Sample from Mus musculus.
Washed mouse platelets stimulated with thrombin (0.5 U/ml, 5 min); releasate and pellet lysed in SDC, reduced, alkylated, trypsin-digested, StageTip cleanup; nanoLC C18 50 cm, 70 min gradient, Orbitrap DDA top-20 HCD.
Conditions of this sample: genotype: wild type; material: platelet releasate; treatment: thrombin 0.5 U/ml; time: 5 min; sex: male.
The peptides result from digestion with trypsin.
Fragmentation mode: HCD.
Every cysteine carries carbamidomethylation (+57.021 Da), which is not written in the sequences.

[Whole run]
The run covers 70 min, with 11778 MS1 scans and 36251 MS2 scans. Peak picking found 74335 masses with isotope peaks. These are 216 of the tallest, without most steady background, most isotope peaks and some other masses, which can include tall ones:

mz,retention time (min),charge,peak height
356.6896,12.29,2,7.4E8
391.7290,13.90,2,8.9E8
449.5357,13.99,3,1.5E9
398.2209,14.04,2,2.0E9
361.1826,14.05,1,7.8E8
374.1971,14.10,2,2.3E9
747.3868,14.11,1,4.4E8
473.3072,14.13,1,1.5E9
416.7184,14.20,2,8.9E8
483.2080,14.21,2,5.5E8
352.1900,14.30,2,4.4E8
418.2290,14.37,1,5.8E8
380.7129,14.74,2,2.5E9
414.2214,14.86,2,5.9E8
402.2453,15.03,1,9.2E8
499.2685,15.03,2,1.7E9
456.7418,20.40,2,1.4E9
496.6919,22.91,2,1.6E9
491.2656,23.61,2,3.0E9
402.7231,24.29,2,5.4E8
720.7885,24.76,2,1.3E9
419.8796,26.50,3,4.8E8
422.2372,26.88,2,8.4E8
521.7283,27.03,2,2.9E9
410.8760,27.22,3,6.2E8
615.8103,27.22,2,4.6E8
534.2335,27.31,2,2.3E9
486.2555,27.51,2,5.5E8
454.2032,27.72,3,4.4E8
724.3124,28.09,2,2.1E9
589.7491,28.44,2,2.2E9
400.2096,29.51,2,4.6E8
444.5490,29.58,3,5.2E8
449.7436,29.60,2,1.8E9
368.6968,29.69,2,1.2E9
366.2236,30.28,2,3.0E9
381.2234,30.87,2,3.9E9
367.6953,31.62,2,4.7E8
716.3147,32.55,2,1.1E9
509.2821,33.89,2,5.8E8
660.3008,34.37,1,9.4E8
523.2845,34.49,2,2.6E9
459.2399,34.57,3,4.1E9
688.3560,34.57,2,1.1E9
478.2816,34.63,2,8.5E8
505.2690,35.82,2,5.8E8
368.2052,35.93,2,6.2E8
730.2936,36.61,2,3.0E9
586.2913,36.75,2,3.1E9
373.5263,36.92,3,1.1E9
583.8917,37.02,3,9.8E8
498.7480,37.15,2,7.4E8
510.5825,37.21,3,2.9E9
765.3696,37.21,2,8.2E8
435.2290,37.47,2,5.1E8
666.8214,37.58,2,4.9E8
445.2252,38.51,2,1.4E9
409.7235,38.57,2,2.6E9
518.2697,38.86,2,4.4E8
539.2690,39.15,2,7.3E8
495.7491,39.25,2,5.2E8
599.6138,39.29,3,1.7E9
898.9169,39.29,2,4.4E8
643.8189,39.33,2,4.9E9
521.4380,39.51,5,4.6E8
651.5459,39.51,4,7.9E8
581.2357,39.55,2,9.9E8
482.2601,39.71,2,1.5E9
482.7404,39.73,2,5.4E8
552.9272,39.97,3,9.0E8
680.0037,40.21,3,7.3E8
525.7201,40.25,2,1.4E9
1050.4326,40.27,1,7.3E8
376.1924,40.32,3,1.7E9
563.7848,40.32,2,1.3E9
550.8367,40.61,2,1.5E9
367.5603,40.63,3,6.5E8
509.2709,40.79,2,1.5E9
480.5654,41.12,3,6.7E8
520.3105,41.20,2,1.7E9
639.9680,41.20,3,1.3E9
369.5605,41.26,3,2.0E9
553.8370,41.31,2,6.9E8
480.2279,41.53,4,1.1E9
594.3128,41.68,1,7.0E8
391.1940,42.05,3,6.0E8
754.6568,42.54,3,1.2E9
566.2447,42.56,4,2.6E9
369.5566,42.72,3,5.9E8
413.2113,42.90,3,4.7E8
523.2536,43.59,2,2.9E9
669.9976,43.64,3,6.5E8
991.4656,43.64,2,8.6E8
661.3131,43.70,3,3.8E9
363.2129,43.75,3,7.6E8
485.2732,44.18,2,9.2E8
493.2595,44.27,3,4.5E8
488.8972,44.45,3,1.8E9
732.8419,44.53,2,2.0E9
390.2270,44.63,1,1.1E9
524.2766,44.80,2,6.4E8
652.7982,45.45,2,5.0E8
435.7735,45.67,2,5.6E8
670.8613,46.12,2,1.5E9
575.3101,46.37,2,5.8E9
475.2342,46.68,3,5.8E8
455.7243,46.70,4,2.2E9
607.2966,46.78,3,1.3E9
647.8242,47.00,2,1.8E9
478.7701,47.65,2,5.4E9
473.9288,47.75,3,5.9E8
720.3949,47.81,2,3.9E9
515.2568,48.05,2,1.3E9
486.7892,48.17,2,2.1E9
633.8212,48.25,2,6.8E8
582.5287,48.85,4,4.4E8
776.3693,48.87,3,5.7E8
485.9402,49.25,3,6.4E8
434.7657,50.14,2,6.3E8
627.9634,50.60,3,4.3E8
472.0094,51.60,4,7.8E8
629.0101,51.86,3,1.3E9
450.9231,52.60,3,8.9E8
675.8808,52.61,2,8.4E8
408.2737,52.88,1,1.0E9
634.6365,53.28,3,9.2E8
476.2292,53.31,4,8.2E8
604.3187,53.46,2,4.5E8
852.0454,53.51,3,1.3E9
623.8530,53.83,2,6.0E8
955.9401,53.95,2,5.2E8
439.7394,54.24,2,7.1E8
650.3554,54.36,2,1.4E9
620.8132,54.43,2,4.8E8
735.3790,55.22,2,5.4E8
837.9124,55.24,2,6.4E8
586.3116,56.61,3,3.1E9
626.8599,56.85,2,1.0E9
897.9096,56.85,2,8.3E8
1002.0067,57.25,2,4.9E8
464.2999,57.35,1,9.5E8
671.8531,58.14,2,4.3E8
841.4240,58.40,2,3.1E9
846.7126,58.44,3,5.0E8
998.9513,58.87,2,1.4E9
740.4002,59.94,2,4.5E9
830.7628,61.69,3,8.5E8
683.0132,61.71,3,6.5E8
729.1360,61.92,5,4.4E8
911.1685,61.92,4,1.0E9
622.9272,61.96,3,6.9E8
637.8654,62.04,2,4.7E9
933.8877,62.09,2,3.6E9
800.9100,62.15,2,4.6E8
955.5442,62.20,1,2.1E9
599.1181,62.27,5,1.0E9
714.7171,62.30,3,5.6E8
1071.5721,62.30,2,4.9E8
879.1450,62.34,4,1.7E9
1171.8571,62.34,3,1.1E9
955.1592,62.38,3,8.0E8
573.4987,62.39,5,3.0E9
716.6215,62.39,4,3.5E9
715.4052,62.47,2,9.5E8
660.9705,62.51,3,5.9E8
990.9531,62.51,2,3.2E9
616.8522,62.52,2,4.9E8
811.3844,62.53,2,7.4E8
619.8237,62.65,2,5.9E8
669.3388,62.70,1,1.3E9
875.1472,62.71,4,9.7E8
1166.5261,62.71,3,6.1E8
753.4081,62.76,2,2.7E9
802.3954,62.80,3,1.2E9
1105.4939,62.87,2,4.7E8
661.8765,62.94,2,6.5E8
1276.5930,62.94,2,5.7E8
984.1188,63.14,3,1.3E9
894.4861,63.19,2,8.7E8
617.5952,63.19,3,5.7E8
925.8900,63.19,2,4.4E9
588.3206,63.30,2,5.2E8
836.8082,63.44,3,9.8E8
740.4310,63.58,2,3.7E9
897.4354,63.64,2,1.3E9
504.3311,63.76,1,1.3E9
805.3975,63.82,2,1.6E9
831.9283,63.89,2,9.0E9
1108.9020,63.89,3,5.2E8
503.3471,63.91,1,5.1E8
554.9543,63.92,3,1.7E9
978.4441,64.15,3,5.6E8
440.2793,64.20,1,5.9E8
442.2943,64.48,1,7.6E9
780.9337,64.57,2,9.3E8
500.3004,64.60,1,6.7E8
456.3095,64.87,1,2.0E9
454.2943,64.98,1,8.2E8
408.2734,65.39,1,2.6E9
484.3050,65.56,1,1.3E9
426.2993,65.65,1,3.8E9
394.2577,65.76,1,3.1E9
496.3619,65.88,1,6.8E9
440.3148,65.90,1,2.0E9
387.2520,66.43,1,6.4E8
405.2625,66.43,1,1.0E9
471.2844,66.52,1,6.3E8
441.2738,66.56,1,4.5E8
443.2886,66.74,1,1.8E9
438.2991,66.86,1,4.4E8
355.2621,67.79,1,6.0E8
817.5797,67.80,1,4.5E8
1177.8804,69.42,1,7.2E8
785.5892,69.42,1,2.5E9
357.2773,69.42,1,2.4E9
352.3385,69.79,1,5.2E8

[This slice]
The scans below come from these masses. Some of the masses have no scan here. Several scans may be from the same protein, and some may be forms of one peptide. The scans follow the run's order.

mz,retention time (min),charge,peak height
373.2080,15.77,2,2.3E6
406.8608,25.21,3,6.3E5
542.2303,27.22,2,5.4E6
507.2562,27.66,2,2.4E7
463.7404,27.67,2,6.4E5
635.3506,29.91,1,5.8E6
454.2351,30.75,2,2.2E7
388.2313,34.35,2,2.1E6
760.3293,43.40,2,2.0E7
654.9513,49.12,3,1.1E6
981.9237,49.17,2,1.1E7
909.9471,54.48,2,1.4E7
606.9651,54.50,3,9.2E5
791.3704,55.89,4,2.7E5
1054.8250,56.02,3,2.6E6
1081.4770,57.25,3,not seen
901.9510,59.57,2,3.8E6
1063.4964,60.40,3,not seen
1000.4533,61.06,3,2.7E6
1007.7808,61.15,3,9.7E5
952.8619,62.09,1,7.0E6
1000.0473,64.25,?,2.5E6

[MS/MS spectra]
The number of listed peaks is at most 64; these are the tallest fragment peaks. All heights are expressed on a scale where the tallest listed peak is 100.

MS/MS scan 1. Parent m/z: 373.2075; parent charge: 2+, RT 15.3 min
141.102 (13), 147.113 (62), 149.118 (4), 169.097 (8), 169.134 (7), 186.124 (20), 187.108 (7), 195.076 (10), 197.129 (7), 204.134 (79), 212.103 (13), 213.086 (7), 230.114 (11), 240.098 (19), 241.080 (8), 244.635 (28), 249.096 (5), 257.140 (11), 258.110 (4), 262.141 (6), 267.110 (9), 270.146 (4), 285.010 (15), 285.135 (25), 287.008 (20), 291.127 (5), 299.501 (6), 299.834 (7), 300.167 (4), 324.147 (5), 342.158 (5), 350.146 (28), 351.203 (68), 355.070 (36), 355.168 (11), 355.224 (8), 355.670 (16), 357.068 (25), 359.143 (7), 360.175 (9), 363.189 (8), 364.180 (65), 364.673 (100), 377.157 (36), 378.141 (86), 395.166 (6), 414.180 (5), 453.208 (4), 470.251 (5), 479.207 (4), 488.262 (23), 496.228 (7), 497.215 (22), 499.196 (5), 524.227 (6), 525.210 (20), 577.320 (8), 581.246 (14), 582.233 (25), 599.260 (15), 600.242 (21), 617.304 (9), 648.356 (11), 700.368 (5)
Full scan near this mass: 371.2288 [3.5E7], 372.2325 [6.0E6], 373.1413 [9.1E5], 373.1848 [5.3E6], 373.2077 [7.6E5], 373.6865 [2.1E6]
Fragment ions: 141.102 = a2, 147.113 = y1, 169.097 = b2, 262.141 = y2, 270.146 = b3, 363.189 = y3, 577.320 = y5, 648.356 = y6
Candidates, best first:
1) PATITDK, probability 0.75
From: Plasminogen (Plg, P20918), if the peptide is right

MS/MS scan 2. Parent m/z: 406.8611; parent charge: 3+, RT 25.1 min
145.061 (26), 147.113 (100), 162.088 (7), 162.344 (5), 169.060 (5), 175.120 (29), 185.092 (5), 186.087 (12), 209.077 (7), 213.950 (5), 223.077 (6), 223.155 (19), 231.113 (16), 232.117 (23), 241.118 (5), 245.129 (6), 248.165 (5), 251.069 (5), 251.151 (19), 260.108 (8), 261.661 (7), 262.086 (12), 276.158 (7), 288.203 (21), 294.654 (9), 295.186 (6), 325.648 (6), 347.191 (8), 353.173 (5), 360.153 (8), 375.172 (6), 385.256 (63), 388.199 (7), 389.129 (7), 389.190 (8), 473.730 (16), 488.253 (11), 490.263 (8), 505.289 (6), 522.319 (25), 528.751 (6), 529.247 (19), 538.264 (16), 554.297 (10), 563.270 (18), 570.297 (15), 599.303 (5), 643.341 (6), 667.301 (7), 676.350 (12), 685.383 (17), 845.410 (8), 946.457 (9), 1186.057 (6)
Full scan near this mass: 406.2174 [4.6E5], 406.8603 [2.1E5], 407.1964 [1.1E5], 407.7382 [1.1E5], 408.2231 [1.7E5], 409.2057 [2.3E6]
Fragment ions: 145.061 = b2, 175.120 = y1, 261.661 = y4^2, 288.203 = y2, 385.256 = y3, 473.730 = y7^2, 505.289 = y4-NH3, 522.319 = y4, 528.751 = y8-H2O^2, 529.247 = y8-NH3^2, 685.383 = y5, 845.410 = y6, 946.457 = y7
Candidates, best first:
1) SGQTCYHPIR, probability 0.99
From: Cathepsin Z (Ctsz, Q9WUU7)

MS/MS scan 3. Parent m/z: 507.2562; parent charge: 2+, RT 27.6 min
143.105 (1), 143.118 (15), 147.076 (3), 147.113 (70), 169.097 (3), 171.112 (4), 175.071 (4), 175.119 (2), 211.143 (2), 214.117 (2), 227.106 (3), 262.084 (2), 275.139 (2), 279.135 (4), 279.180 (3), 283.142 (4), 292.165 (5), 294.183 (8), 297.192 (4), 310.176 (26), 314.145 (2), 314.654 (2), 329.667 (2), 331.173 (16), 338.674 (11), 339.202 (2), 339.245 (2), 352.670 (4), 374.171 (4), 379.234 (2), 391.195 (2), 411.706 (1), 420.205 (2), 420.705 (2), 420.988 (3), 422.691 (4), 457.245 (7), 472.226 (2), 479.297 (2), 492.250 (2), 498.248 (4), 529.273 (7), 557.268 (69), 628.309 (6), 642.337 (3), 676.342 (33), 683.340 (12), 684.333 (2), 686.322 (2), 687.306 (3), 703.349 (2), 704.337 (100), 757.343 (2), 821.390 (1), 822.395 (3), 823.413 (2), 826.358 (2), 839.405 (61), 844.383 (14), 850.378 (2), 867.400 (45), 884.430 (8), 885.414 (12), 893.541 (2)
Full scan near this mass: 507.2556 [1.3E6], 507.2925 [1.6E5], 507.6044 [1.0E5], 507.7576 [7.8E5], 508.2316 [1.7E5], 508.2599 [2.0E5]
Fragment ions: 147.076 = a2, 147.113 = y1, 175.071 = b2, 279.135 = b5^2, 292.165 = y2-H2O, 310.176 = y2, 314.145 = b3-NH3, 331.173 = b3, 352.670 = b6^2, 374.171 = int. PEF, 411.706 = y6-NH3^2, 457.245 = y3, 498.248 = precursor-H2O^2, 529.273 = a5, 557.268 = b5, 676.342 = a6, 683.340 = y5, 686.322 = b6-H2O, 687.306 = b6-NH3, 704.337 = b6, 839.405 = a7, 850.378 = b7-NH3, 867.400 = b7
Candidates, best first:
1) SSRPEFYK, probability 0.95
From: Plasminogen (Plg, P20918)

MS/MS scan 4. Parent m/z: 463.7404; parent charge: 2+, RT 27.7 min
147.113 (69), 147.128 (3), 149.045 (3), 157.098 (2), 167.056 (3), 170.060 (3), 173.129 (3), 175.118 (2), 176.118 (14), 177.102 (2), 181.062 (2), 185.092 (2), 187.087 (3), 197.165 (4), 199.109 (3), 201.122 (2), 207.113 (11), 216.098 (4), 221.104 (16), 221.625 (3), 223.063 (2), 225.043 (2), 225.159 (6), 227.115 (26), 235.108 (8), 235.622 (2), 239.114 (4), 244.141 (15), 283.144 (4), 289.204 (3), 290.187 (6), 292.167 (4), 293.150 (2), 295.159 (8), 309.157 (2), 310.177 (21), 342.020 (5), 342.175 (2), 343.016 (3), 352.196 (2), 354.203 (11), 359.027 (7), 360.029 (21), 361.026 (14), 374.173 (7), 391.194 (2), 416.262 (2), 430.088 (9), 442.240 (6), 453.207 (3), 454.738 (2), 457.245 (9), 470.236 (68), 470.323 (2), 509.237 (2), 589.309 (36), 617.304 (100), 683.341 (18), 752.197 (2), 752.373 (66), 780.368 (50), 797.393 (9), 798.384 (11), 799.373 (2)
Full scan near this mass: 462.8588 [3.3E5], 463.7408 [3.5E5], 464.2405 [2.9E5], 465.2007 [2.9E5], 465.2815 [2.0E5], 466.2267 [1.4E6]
Compared with scan 3, the neutral mass is about 87.03 Da lighter. The two peak together, so the shorter may have broken off the longer in the ion source. The peaks in common include that scan's y1, y2, y3 and y5. Shifted by that mass, divided by the ion's charge: scan 3's b3 to 244.141 (b2 here), b5 to 470.236 (b4 here), b5^2 to 235.622 (b4^2 here), b6 to 617.304 (b5 here), b6^2 to 309.157 (b5^2 here).
Fragment ions: 147.113 = y1, 227.115 = b2-NH3, 235.622 = b4^2, 244.141 = b2, 292.167 = y2-H2O, 293.150 = y2-NH3, 309.157 = b5^2, 310.177 = y2, 342.175 = y5^2, 374.173 = int. PEF, 442.240 = a4, 453.207 = b4-NH3, 454.738 = precursor-H2O^2, 457.245 = y3, 470.236 = b4, 589.309 = a5, 617.304 = b5, 683.341 = y5, 752.373 = a6, 780.368 = b6
Candidates, best first:
1) SRPEFYK, probability 0.85
From: Plasminogen (Plg, P20918)

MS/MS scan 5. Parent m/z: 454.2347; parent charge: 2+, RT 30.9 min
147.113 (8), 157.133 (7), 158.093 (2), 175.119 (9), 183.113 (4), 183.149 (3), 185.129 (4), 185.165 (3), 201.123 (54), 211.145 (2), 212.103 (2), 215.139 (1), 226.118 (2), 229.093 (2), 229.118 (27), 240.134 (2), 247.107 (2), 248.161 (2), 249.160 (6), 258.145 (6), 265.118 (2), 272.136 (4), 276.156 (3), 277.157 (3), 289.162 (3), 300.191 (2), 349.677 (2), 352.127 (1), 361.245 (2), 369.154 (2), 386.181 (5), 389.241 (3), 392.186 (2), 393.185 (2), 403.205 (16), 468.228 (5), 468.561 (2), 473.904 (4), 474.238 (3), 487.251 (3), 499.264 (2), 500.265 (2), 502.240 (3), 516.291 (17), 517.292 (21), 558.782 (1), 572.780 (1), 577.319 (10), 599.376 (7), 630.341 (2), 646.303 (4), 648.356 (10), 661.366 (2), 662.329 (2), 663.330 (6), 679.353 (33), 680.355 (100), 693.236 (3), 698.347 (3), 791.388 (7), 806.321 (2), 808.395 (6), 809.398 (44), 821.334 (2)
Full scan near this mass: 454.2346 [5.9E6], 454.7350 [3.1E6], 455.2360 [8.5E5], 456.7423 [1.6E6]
Fragment ions: 158.093 = y1-NH3, 175.119 = y1, 201.123 = a2, 229.118 = b2, 272.136 = y2-NH3, 289.162 = y2, 386.181 = y3-NH3, 403.205 = y3, 487.251 = b4-H2O, 499.264 = y4-NH3, 516.291 = y4, 662.329 = y5-NH3, 679.353 = y5, 808.395 = y6
Candidates, best first:
1) VEYLNNR, probability 0.99
From: Plasminogen (Plg, P20918)

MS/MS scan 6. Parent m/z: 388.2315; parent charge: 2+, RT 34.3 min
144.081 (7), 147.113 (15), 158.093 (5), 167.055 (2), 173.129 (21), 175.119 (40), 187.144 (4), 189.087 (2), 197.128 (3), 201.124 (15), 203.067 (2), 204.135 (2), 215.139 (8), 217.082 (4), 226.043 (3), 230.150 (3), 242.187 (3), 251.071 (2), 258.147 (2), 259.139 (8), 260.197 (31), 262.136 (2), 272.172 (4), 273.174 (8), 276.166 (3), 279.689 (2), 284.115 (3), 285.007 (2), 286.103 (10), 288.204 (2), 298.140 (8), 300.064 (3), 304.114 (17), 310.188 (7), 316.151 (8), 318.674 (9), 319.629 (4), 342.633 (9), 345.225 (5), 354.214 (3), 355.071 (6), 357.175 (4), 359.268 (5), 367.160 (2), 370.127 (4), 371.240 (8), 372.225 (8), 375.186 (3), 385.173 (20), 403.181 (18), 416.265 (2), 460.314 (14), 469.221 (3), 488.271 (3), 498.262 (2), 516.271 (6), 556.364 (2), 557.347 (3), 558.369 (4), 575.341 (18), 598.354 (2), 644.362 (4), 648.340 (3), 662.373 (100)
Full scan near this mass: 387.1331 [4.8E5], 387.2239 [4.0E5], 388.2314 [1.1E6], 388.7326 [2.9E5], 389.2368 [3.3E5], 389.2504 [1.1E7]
Fragment ions: 147.113 = y1, 173.129 = a2, 187.144 = int. TI-CO, 197.128 = int. TI-H2O, 201.124 = b2, 203.067 = int. SD, 215.139 = int. TI, 242.187 = y2-H2O, 260.197 = y2, 298.140 = b3-H2O, 316.151 = b3, 403.181 = int. SDVT, 460.314 = y4, 488.271 = a5, 498.262 = b5-H2O, 516.271 = b5, 575.341 = y5, 644.362 = y6-H2O, 662.373 = y6
Candidates, best first:
1) LSDVTIK, probability 0.95
From: Nesprin-2 (Syne2, Q6ZWQ0)

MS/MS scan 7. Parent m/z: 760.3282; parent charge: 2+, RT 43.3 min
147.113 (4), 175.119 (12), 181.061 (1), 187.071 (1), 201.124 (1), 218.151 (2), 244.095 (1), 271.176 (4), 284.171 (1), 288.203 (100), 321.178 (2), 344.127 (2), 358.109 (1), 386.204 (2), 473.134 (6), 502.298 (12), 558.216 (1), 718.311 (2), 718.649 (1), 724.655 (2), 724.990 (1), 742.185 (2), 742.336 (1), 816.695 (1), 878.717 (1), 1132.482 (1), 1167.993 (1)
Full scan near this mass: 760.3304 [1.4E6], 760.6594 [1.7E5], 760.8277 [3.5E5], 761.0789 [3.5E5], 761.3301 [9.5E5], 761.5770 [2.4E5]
Fragment ions: none
Candidates, best first: unidentified

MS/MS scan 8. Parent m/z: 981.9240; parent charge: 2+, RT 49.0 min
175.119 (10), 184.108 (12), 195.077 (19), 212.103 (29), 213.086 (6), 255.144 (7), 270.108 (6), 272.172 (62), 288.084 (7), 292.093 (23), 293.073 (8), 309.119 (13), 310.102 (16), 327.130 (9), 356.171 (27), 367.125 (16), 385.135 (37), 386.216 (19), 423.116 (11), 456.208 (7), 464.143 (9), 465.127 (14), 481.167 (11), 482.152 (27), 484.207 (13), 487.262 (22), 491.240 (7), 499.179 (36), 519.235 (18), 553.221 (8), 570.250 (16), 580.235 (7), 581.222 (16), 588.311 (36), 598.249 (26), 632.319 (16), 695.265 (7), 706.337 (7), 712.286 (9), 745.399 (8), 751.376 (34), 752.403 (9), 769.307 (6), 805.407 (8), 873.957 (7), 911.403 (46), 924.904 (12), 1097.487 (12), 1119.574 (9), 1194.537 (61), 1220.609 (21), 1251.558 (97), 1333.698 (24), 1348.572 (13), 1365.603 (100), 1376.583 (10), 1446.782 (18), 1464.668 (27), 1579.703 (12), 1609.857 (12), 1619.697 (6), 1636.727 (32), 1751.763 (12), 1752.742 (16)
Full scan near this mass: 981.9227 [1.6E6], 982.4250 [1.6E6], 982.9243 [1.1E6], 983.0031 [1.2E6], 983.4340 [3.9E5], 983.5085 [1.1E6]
Fragment ions: 175.119 = y1, 184.108 = a2, 195.077 = b2-NH3, 212.103 = b2, 213.086 = int. PD, 255.144 = y2-NH3, 270.108 = int. PDG, 272.172 = y2, 288.084 = int. DGD, 309.119 = b3-H2O, 310.102 = b3-NH3, 327.130 = b3, 367.125 = b4-NH3, 385.135 = int. PDGD, 386.216 = y3, 481.167 = b5-H2O, 482.152 = b5-NH3, 484.207 = int. PDGDV, 487.262 = y4, 499.179 = b5, 570.250 = a6, 580.235 = b6-H2O, 581.222 = b6-NH3, 588.311 = y5, 598.249 = b6, 695.265 = b7-NH3, 712.286 = b7, 751.376 = y6, 769.307 = b8, 911.403 = y7, 924.904 = y16^2, 1097.487 = y8, 1194.537 = y9, 1251.558 = y10, 1348.572 = y11-NH3, 1365.603 = y11, 1464.668 = y12, 1579.703 = y13, 1619.697 = y14-NH3, 1636.727 = y14, 1751.763 = y15
Candidates, best first:
1) NPDGDVNGPWCYTTNPR, probability 0.99
From: Plasminogen (Plg, P20918)

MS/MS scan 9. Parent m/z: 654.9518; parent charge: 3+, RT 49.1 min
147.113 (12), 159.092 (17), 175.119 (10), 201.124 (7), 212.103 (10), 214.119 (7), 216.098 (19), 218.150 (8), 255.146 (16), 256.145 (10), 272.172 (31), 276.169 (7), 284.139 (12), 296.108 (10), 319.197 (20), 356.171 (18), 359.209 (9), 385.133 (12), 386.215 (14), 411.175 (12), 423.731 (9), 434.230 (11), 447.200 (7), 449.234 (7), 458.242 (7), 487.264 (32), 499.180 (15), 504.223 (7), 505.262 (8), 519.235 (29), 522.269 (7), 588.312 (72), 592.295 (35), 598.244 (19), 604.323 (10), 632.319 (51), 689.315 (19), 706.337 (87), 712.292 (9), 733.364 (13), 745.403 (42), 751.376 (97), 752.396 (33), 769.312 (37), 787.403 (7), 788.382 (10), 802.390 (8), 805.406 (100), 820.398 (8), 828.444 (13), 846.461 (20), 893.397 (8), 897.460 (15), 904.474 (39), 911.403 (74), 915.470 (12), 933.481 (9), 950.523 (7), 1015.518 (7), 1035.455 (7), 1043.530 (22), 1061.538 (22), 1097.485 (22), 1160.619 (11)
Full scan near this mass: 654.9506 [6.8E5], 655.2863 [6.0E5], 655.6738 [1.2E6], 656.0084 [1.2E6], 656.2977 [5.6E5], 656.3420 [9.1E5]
The same neutral mass as scan 8, at another charge and at about the same time. Shared peaks include scan 8's y1, y2, y3, y4, y5, y6, y7 and y8.
Fragment ions: 159.092 = immonium W, 175.119 = y1, 212.103 = b2, 255.146 = y2-NH3, 272.172 = y2, 385.133 = int. PDGD, 386.215 = y3, 447.200 = y7-H2O^2, 487.264 = y4, 499.180 = b5, 588.312 = y5, 598.244 = b6, 712.292 = b7, 733.364 = y6-H2O, 751.376 = y6, 769.312 = b8, 893.397 = y7-H2O, 911.403 = y7, 1097.485 = y8
Candidates, best first:
1) NPDGDVNGPWCYTTNPR, probability 0.99
From: Plasminogen (Plg, P20918)

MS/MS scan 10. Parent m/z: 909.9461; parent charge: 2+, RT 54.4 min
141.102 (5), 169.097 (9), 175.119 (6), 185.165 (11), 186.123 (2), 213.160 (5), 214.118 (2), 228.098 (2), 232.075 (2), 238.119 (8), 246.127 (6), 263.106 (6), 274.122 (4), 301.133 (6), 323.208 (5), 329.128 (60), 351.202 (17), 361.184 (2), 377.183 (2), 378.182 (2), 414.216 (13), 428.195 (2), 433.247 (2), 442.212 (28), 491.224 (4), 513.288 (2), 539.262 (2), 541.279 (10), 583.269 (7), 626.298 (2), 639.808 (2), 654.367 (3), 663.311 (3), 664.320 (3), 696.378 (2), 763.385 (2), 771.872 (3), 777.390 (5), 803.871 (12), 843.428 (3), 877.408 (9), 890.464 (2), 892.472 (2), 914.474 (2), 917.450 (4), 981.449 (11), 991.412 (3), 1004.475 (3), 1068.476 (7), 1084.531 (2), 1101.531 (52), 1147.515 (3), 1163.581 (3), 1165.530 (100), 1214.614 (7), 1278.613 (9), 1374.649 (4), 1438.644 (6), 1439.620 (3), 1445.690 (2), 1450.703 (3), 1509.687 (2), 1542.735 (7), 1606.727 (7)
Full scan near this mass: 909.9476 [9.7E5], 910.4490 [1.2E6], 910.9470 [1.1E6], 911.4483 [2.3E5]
Fragment ions: 175.119 = y1, 185.165 = a2, 213.160 = b2, 329.128 = int. PAC, 361.184 = y3, 442.212 = int. IPAC, 491.224 = y8^2, 513.288 = a5, 539.262 = int. PACLP, 541.279 = b5, 583.269 = y10^2, 626.298 = int. PACLPS, 639.808 = y11^2, 654.367 = b6, 771.872 = y14-CH4SO^2, 803.871 = y14^2, 917.450 = y8-CH4SO, 981.449 = y8, 1004.475 = y9-CH4SO, 1068.476 = y9, 1101.531 = y10-CH4SO, 1147.515 = y10-H2O, 1165.530 = y10, 1214.614 = y11-CH4SO, 1278.613 = y11, 1374.649 = y12-CH4SO, 1438.644 = y12, 1445.690 = y13-CH4SO, 1509.687 = y13, 1542.735 = y14-CH4SO, 1606.727 = y14
Candidates, best first:
1) VIPACLPSPNYM[Oxidation]VADR, probability 0.99
From: Plasminogen (Plg, P20918)

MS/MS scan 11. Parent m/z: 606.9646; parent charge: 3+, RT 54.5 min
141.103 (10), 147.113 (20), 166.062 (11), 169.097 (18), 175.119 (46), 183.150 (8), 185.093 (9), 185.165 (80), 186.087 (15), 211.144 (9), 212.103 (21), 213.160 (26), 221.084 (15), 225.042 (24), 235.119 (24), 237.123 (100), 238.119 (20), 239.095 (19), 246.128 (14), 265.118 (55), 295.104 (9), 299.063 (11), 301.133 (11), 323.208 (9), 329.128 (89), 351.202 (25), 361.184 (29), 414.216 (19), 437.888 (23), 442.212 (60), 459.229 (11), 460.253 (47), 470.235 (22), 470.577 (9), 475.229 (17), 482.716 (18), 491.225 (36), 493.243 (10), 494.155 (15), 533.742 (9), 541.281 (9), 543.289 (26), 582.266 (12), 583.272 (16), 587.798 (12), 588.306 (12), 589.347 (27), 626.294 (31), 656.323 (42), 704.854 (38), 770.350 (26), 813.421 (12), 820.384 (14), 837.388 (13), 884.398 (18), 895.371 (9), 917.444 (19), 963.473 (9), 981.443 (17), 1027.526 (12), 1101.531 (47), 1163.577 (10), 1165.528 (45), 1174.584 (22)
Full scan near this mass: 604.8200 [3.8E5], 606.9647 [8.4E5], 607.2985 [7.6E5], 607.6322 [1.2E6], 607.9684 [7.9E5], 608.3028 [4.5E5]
Same neutral mass as scan 10, at another charge and at about the same time. Shared peaks include scan 10's b2, b5, y1, y3, y8, y8^2, y10 and y10^2.
Fragment ions: 175.119 = y1, 185.165 = a2, 213.160 = b2, 329.128 = int. PAC, 361.184 = y3, 442.212 = int. IPAC, 459.229 = y8-CH4SO^2, 460.253 = y4, 482.716 = y8-NH3^2, 491.225 = y8^2, 541.281 = b5, 543.289 = y5-CH4SO, 583.272 = y10^2, 626.294 = int. PACLPS, 770.350 = y6, 884.398 = y7, 917.444 = y8-CH4SO, 981.443 = y8, 1101.531 = y10-CH4SO, 1165.528 = y10
Candidates, best first:
1) VIPACLPSPNYM[Oxidation]VADR, probability 0.99
From: Plasminogen (Plg, P20918)

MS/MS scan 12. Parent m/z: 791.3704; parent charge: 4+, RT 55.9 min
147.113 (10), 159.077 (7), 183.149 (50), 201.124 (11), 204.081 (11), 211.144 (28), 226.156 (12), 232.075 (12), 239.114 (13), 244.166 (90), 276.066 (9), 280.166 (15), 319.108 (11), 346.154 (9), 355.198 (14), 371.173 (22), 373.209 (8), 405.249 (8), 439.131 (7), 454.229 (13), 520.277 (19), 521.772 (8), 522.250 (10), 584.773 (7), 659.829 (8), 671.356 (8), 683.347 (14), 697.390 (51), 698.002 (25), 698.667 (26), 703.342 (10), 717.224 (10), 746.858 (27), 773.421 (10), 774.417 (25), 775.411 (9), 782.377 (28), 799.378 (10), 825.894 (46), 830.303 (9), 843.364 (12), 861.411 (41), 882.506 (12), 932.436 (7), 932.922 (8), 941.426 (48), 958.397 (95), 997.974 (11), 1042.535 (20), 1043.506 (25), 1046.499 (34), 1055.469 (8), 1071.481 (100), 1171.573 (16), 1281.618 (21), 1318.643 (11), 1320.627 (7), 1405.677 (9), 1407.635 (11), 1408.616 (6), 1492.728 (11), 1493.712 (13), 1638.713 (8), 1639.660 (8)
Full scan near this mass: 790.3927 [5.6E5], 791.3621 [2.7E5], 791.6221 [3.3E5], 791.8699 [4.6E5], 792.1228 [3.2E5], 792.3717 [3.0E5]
Fragment ions: 147.113 = y1, 159.077 = int. AS, 183.149 = int. IP-CO, 204.081 = int. CA-CO, 211.144 = int. IP, 226.156 = y2-H2O, 232.075 = int. CA, 244.166 = y2, 276.066 = int. CD, 319.108 = int. CAS, 346.154 = int. CGK, 355.198 = y3-H2O, 371.173 = int. PLC, 373.209 = y3, 405.249 = b3, 439.131 = int. DYC, 454.229 = int. PQVE, 520.277 = b4, 521.772 = y9^2, 584.773 = b9^2, 659.829 = y11^2, 683.347 = b5, 697.390 = y6, 698.002 = y19^3, 703.342 = y12^2, 746.858 = y13^2, 782.377 = y14^2, 825.894 = y15^2, 843.364 = b6, 861.411 = y16^2, 882.506 = y8, 932.922 = y17-NH3^2, 941.426 = y17^2, 958.397 = b7, 997.974 = y18^2, 1042.535 = y9, 1046.499 = y19^2, 1071.481 = b8, 1171.573 = y10, 1281.618 = b10, 1318.643 = y11, 1405.677 = y12
Candidates, best first:
1) KLYDYCDIPLCASASSFECGKPQVEPK, probability 0.99
From: Plasminogen (Plg, P20918)

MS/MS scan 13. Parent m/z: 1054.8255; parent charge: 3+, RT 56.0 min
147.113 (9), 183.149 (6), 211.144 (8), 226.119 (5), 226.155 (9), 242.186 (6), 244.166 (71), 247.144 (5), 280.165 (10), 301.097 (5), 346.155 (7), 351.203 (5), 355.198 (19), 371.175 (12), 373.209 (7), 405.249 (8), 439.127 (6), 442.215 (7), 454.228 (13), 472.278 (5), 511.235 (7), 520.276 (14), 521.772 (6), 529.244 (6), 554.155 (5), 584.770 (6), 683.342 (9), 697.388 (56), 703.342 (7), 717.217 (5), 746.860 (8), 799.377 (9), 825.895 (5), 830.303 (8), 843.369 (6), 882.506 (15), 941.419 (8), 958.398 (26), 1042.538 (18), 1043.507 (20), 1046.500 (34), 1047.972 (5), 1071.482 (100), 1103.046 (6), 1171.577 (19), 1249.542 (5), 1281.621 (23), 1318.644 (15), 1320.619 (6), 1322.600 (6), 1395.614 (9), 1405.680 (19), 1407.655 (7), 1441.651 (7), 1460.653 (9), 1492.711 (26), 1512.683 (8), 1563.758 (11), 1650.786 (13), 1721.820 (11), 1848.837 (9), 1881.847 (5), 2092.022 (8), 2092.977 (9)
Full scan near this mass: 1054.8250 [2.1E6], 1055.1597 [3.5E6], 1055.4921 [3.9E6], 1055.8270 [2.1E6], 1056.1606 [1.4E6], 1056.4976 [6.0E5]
The same neutral mass as scan 12, at another charge and at about the same time. Recurring here: that scan's y10, y11, y12, y12^2, y13^2, y15^2, y17^2 and y19^2.
Fragment ions: 147.113 = y1, 183.149 = int. IP-CO, 211.144 = int. IP, 226.119 = int. PQ, 226.155 = y2-H2O, 242.186 = b2, 244.166 = y2, 346.155 = int. CGK, 355.198 = y3-H2O, 371.175 = int. PLC, 373.209 = y3, 405.249 = b3, 439.127 = int. DYC, 442.215 = int. PLCA, 454.228 = int. PQVE, 472.278 = y4, 520.276 = b4, 521.772 = y9^2, 529.244 = int. PLCAS, 554.155 = int. DYCD, 584.770 = b9^2, 683.342 = b5, 697.388 = y6, 703.342 = y12^2, 746.860 = y13^2, 825.895 = y15^2, 843.369 = b6, 882.506 = y8, 941.419 = y17^2, 958.398 = b7, 1042.538 = y9, 1046.500 = y19^2, 1071.482 = b8, 1103.046 = y20^2, 1171.577 = y10, 1281.621 = b10, 1318.644 = y11, 1405.680 = y12, 1441.651 = b11, 1492.711 = y13, 1512.683 = b12, 1563.758 = y14, 1650.786 = y15, 1721.820 = y16, 1881.847 = y17
Candidates, best first:
1) KLYDYCDIPLCASASSFECGKPQVEPK, probability 0.99
From: Plasminogen (Plg, P20918)

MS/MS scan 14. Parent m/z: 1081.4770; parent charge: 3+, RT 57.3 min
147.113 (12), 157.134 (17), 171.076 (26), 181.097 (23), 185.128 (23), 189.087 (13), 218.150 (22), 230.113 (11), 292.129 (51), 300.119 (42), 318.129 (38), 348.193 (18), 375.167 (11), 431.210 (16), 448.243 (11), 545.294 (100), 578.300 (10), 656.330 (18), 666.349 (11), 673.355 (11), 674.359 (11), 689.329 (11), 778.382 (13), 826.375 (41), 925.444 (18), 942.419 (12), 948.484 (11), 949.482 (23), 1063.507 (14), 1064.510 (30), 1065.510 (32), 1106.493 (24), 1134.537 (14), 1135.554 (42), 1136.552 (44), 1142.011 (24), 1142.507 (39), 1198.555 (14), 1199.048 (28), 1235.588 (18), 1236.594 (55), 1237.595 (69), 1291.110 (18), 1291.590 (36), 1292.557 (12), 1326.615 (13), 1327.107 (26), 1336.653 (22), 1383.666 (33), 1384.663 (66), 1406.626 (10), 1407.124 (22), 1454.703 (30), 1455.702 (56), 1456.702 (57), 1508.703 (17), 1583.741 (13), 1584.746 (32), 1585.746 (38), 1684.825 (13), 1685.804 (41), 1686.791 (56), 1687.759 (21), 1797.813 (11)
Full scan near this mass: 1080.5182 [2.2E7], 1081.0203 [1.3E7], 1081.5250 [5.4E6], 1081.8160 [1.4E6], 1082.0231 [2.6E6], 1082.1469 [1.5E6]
Fragment ions: 147.113 = y1, 171.076 = b2-H2O, 189.087 = b2, 300.119 = b3-H2O, 318.129 = b3, 431.210 = b4, 666.349 = y5, 826.375 = y6, 925.444 = y7, 942.419 = y17^2, 1106.493 = y21^2, 1142.011 = y22^2, 1142.507 = y22^2 13C, 1198.555 = y23^2, 1199.048 = y23^2 13C, 1291.110 = y25^2, 1326.615 = y26^2, 1327.107 = y26^2 13C, 1336.653 = y12, 1406.626 = y27^2, 1407.124 = y27^2 13C, 1508.703 = y14
Candidates, best first:
1) STELCAGQLAGGVDSCQGDSGGPLVCFEKDK, probability 0.90
From: Plasminogen (Plg, P20918)
Likely co-fragmented peptide: ALYQTEAFTADFQQPTEAK (2+, m/z 1080.02): 185.128 = b2, 218.150 = y2, 348.193 = b3, 448.243 = y4, 545.294 = y5, 673.355 = y6, 948.484 = y8, 1063.507 = y9, 1134.537 = y10, 1235.588 = y11

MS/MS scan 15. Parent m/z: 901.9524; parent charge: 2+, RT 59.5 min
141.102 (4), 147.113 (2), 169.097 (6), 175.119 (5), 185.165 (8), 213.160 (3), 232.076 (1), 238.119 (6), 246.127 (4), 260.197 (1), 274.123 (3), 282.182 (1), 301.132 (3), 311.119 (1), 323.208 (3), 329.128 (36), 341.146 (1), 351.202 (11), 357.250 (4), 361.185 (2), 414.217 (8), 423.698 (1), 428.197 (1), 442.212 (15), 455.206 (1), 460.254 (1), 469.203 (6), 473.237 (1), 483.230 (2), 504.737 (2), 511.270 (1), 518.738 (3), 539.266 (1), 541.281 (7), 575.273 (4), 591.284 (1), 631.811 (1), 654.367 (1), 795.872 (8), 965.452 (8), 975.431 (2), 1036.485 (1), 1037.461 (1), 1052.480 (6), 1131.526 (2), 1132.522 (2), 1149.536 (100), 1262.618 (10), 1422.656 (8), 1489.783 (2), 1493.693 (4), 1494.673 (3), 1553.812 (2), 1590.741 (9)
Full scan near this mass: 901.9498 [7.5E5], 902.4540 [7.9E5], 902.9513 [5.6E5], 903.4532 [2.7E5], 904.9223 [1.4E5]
Relative to scan 11, the neutral mass is about 15.98 Da lighter. The peaks in common include scan 11's b2, b5, y1, y3 and y4. Shifted by that mass, divided by the ion's charge: scan 11's y8 to 965.452, y8^2 to 483.230, y10 to 1149.536, y10^2 to 575.273.
Fragment ions: 141.102 = int. PA-CO, 169.097 = int. PA, 175.119 = y1, 185.165 = a2, 213.160 = b2, 232.076 = int. AC, 246.127 = int. CL-CO, 274.123 = int. CL, 282.182 = int. IPA, 329.128 = int. PAC, 361.185 = y3, 442.212 = int. IPAC, 460.254 = y4, 483.230 = y8^2, 539.266 = int. PACLP, 541.281 = b5, 575.273 = y10^2, 631.811 = y11^2, 654.367 = b6, 795.872 = y14^2, 965.452 = y8, 1052.480 = y9, 1131.526 = y10-H2O, 1132.522 = y10-NH3, 1149.536 = y10, 1262.618 = y11, 1422.656 = y12, 1493.693 = y13, 1590.741 = y14
Candidates, best first:
1) VIPACLPSPNYMVADR, probability 0.99
From: Plasminogen (Plg, P20918)

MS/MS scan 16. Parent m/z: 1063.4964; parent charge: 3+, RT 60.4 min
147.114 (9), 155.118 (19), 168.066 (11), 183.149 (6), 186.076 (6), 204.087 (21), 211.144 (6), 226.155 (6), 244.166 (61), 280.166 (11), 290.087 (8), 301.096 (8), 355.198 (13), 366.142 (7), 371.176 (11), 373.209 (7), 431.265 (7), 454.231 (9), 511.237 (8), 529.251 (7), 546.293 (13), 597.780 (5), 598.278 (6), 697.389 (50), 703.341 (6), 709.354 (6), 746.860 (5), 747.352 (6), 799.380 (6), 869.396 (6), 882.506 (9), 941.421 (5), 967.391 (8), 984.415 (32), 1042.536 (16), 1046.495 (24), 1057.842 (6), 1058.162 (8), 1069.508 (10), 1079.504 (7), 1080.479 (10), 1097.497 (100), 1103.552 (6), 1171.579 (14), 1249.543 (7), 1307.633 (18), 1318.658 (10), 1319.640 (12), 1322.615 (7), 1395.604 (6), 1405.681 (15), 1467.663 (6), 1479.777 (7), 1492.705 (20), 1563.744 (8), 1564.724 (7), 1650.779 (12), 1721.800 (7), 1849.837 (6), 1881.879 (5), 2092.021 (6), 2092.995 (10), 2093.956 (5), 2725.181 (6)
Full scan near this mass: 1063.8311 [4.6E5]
Relative to scan 13, this peptide measures about 26.01 Da heavier. Recurring here: that scan's y12^2, y13, y13^2, y14, y15, y16, y17^2 and y19^2. Shifted by that mass: scan 13's b3 to 431.265, b4 to 546.293, b5 to 709.354, b6 to 869.396, b7 to 984.415.
Fragment ions: 147.114 = y1, 155.118 = b1, 183.149 = int. IP-CO, 211.144 = int. IP, 226.155 = y2-H2O, 244.166 = y2, 355.198 = y3-H2O, 371.176 = int. PLC, 373.209 = y3, 431.265 = b3, 454.231 = int. PQVE, 546.293 = b4, 597.780 = b9^2, 598.278 = b9^2 13C, 697.389 = y6, 703.341 = y12^2, 709.354 = b5, 746.860 = y13^2, 869.396 = b6, 882.506 = y8, 941.421 = y17^2, 967.391 = b7-NH3, 984.415 = b7, 1042.536 = y9, 1046.495 = y19^2, 1069.508 = a8, 1080.479 = b8-NH3, 1097.497 = b8, 1171.579 = y10, 1307.633 = b10, 1318.658 = y11, 1405.681 = y12, 1467.663 = b11, 1492.705 = y13, 1563.744 = y14, 1650.779 = y15, 1721.800 = y16
Candidates, best first:
1) [Delta:H(2)C(2)]-KLYDYCDIPLCASASSFECGKPQVEPK, probability 0.90
From: Plasminogen (Plg, P20918)

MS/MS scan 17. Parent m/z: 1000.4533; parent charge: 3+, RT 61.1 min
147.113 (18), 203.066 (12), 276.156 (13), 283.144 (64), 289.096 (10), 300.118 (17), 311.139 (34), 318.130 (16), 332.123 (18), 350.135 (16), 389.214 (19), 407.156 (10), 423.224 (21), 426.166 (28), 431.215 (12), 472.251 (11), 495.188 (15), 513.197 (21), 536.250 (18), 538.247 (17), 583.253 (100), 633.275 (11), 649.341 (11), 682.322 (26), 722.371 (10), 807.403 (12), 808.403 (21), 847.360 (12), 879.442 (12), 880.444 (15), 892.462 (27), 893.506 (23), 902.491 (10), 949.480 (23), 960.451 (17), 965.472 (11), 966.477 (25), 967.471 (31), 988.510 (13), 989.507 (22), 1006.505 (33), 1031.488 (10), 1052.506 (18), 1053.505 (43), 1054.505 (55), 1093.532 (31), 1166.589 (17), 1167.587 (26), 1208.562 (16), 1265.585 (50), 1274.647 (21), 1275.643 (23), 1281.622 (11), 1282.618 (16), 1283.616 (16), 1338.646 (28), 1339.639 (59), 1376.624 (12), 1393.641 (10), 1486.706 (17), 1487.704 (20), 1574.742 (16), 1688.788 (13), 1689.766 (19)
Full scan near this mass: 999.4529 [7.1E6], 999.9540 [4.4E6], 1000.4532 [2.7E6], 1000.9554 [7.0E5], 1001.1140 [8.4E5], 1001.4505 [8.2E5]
Compared with scan 14, the neutral mass is about 243.07 Da lighter. Shared peaks include scan 14's b3, b4 and y1.
Fragment ions: 147.113 = y1, 276.156 = y2, 289.096 = int. CAG, 300.118 = b3-H2O, 318.130 = b3, 423.224 = y3, 431.215 = b4, 583.253 = y4, 682.322 = y5, 847.360 = b8, 892.462 = y7, 949.480 = y8, 960.451 = b9, 1006.505 = y9, 1031.488 = b10, 1093.532 = y10, 1208.562 = y11, 1265.585 = y12, 1376.624 = y13-NH3, 1393.641 = y13
Candidates, best first:
1) STELCAGQLAGGVDSCQGDSGGPLVCFEK, probability 0.90
From: Plasminogen (Plg, P20918)
Likely co-fragmented peptide: YFDSFGDLSSASAIM[Oxidation]GNAK (2+, m/z 998.95): 311.139 = b2, 389.214 = y4, 426.166 = b3, 513.197 = b4, 536.250 = y5, 807.403 = y8, 965.472 = y10, 1052.506 = y11

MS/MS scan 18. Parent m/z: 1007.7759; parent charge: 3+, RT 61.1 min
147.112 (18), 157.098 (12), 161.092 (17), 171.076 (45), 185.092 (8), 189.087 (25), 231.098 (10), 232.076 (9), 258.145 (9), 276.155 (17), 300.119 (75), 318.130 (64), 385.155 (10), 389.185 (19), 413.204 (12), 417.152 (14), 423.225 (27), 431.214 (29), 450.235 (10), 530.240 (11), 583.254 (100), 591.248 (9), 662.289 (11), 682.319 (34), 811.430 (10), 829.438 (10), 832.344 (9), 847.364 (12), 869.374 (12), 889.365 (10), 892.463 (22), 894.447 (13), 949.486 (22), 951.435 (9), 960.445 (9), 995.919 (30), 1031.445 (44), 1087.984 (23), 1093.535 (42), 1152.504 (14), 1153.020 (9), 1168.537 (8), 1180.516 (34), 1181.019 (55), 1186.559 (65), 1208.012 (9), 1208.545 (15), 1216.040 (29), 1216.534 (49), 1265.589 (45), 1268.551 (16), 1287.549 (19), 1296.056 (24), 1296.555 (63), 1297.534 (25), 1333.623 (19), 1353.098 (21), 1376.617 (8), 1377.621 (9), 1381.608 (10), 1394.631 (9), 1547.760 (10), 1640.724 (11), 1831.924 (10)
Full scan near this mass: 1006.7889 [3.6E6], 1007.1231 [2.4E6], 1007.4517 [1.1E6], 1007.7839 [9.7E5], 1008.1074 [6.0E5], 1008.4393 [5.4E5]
Relative to scan 17, this peptide measures about 21.97 Da heavier. The peaks in common include scan 17's y3, y4, y5, y7, y8, y10, y11 and y12.
Fragment ions: 147.112 = y1, 157.098 = int. GV, 161.092 = a2, 171.076 = b2-H2O, 189.087 = b2, 231.098 = int. TE, 232.076 = int. CA, 258.145 = y2-H2O, 276.155 = y2, 300.119 = b3-H2O, 318.130 = b3, 413.204 = b4-H2O, 423.225 = y3, 431.214 = b4, 583.254 = y4, 591.248 = b5, 662.289 = b6, 682.319 = y5, 847.364 = b8, 889.365 = y16^2, 892.463 = y7, 949.486 = y8, 960.445 = b9, 995.919 = y19^2, 1031.445 = y20^2, 1087.984 = y21^2, 1093.535 = y10, 1180.516 = y23^2, 1181.019 = y23^2 13C, 1208.545 = y11, 1216.040 = y24^2, 1216.534 = y24^2 13C, 1265.589 = y12, 1287.549 = y25-NH3^2, 1296.056 = y25^2, 1296.555 = y25^2 13C, 1376.617 = y13-NH3, 1377.621 = y13-NH3 13C, 1381.608 = b14, 1640.724 = y15
Candidates, best first:
1) STELCAGQLAGGVDSCQGDSGGPLVCFEK, carrying a sodium ion in place of a proton (+21.982 Da) at an undetermined site, probability 0.90
From: Plasminogen (Plg, P20918)

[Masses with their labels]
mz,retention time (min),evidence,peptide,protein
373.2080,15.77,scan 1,PATITDK (uncertain),"Plg, if the peptide is right"
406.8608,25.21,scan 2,SGQTCYHPIR,Ctsz
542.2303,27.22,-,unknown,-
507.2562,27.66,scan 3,SSRPEFYK,Plg
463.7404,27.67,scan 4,SRPEFYK,Plg
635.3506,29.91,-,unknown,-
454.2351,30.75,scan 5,VEYLNNR,Plg
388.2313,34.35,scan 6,LSDVTIK,Syne2
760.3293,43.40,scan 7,unknown,-
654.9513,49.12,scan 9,NPDGDVNGPWCYTTNPR,Plg
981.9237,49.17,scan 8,NPDGDVNGPWCYTTNPR,Plg
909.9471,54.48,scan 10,VIPACLPSPNYM[Oxidation]VADR,Plg
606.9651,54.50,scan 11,VIPACLPSPNYM[Oxidation]VADR,Plg
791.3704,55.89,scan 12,KLYDYCDIPLCASASSFECGKPQVEPK,Plg
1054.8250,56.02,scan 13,KLYDYCDIPLCASASSFECGKPQVEPK,Plg
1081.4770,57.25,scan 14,STELCAGQLAGGVDSCQGDSGGPLVCFEKDK,Plg
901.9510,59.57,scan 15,VIPACLPSPNYMVADR,Plg
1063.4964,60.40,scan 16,[Delta:H(2)C(2)]-KLYDYCDIPLCASASSFECGKPQVEPK,Plg
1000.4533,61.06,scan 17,STELCAGQLAGGVDSCQGDSGGPLVCFEK,Plg
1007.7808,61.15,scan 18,STELCAGQLAGGVDSCQGDSGGPLVCFEK with a sodium ion in place of a proton (+21.982 Da) (unlocalised),Plg
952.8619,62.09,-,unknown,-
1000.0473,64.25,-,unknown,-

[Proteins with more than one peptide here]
- Scans 3, 4, 5, 8, 9, 10, 11, 12, 13, 14, 15, 16, 17 and 18: 8 peptides of Plasminogen (Plg, P20918). These scans cover residues 533-576, 629-636, 683-698, 734-740 and 743-773 of its 812 residues. Scan 1 may belong here too.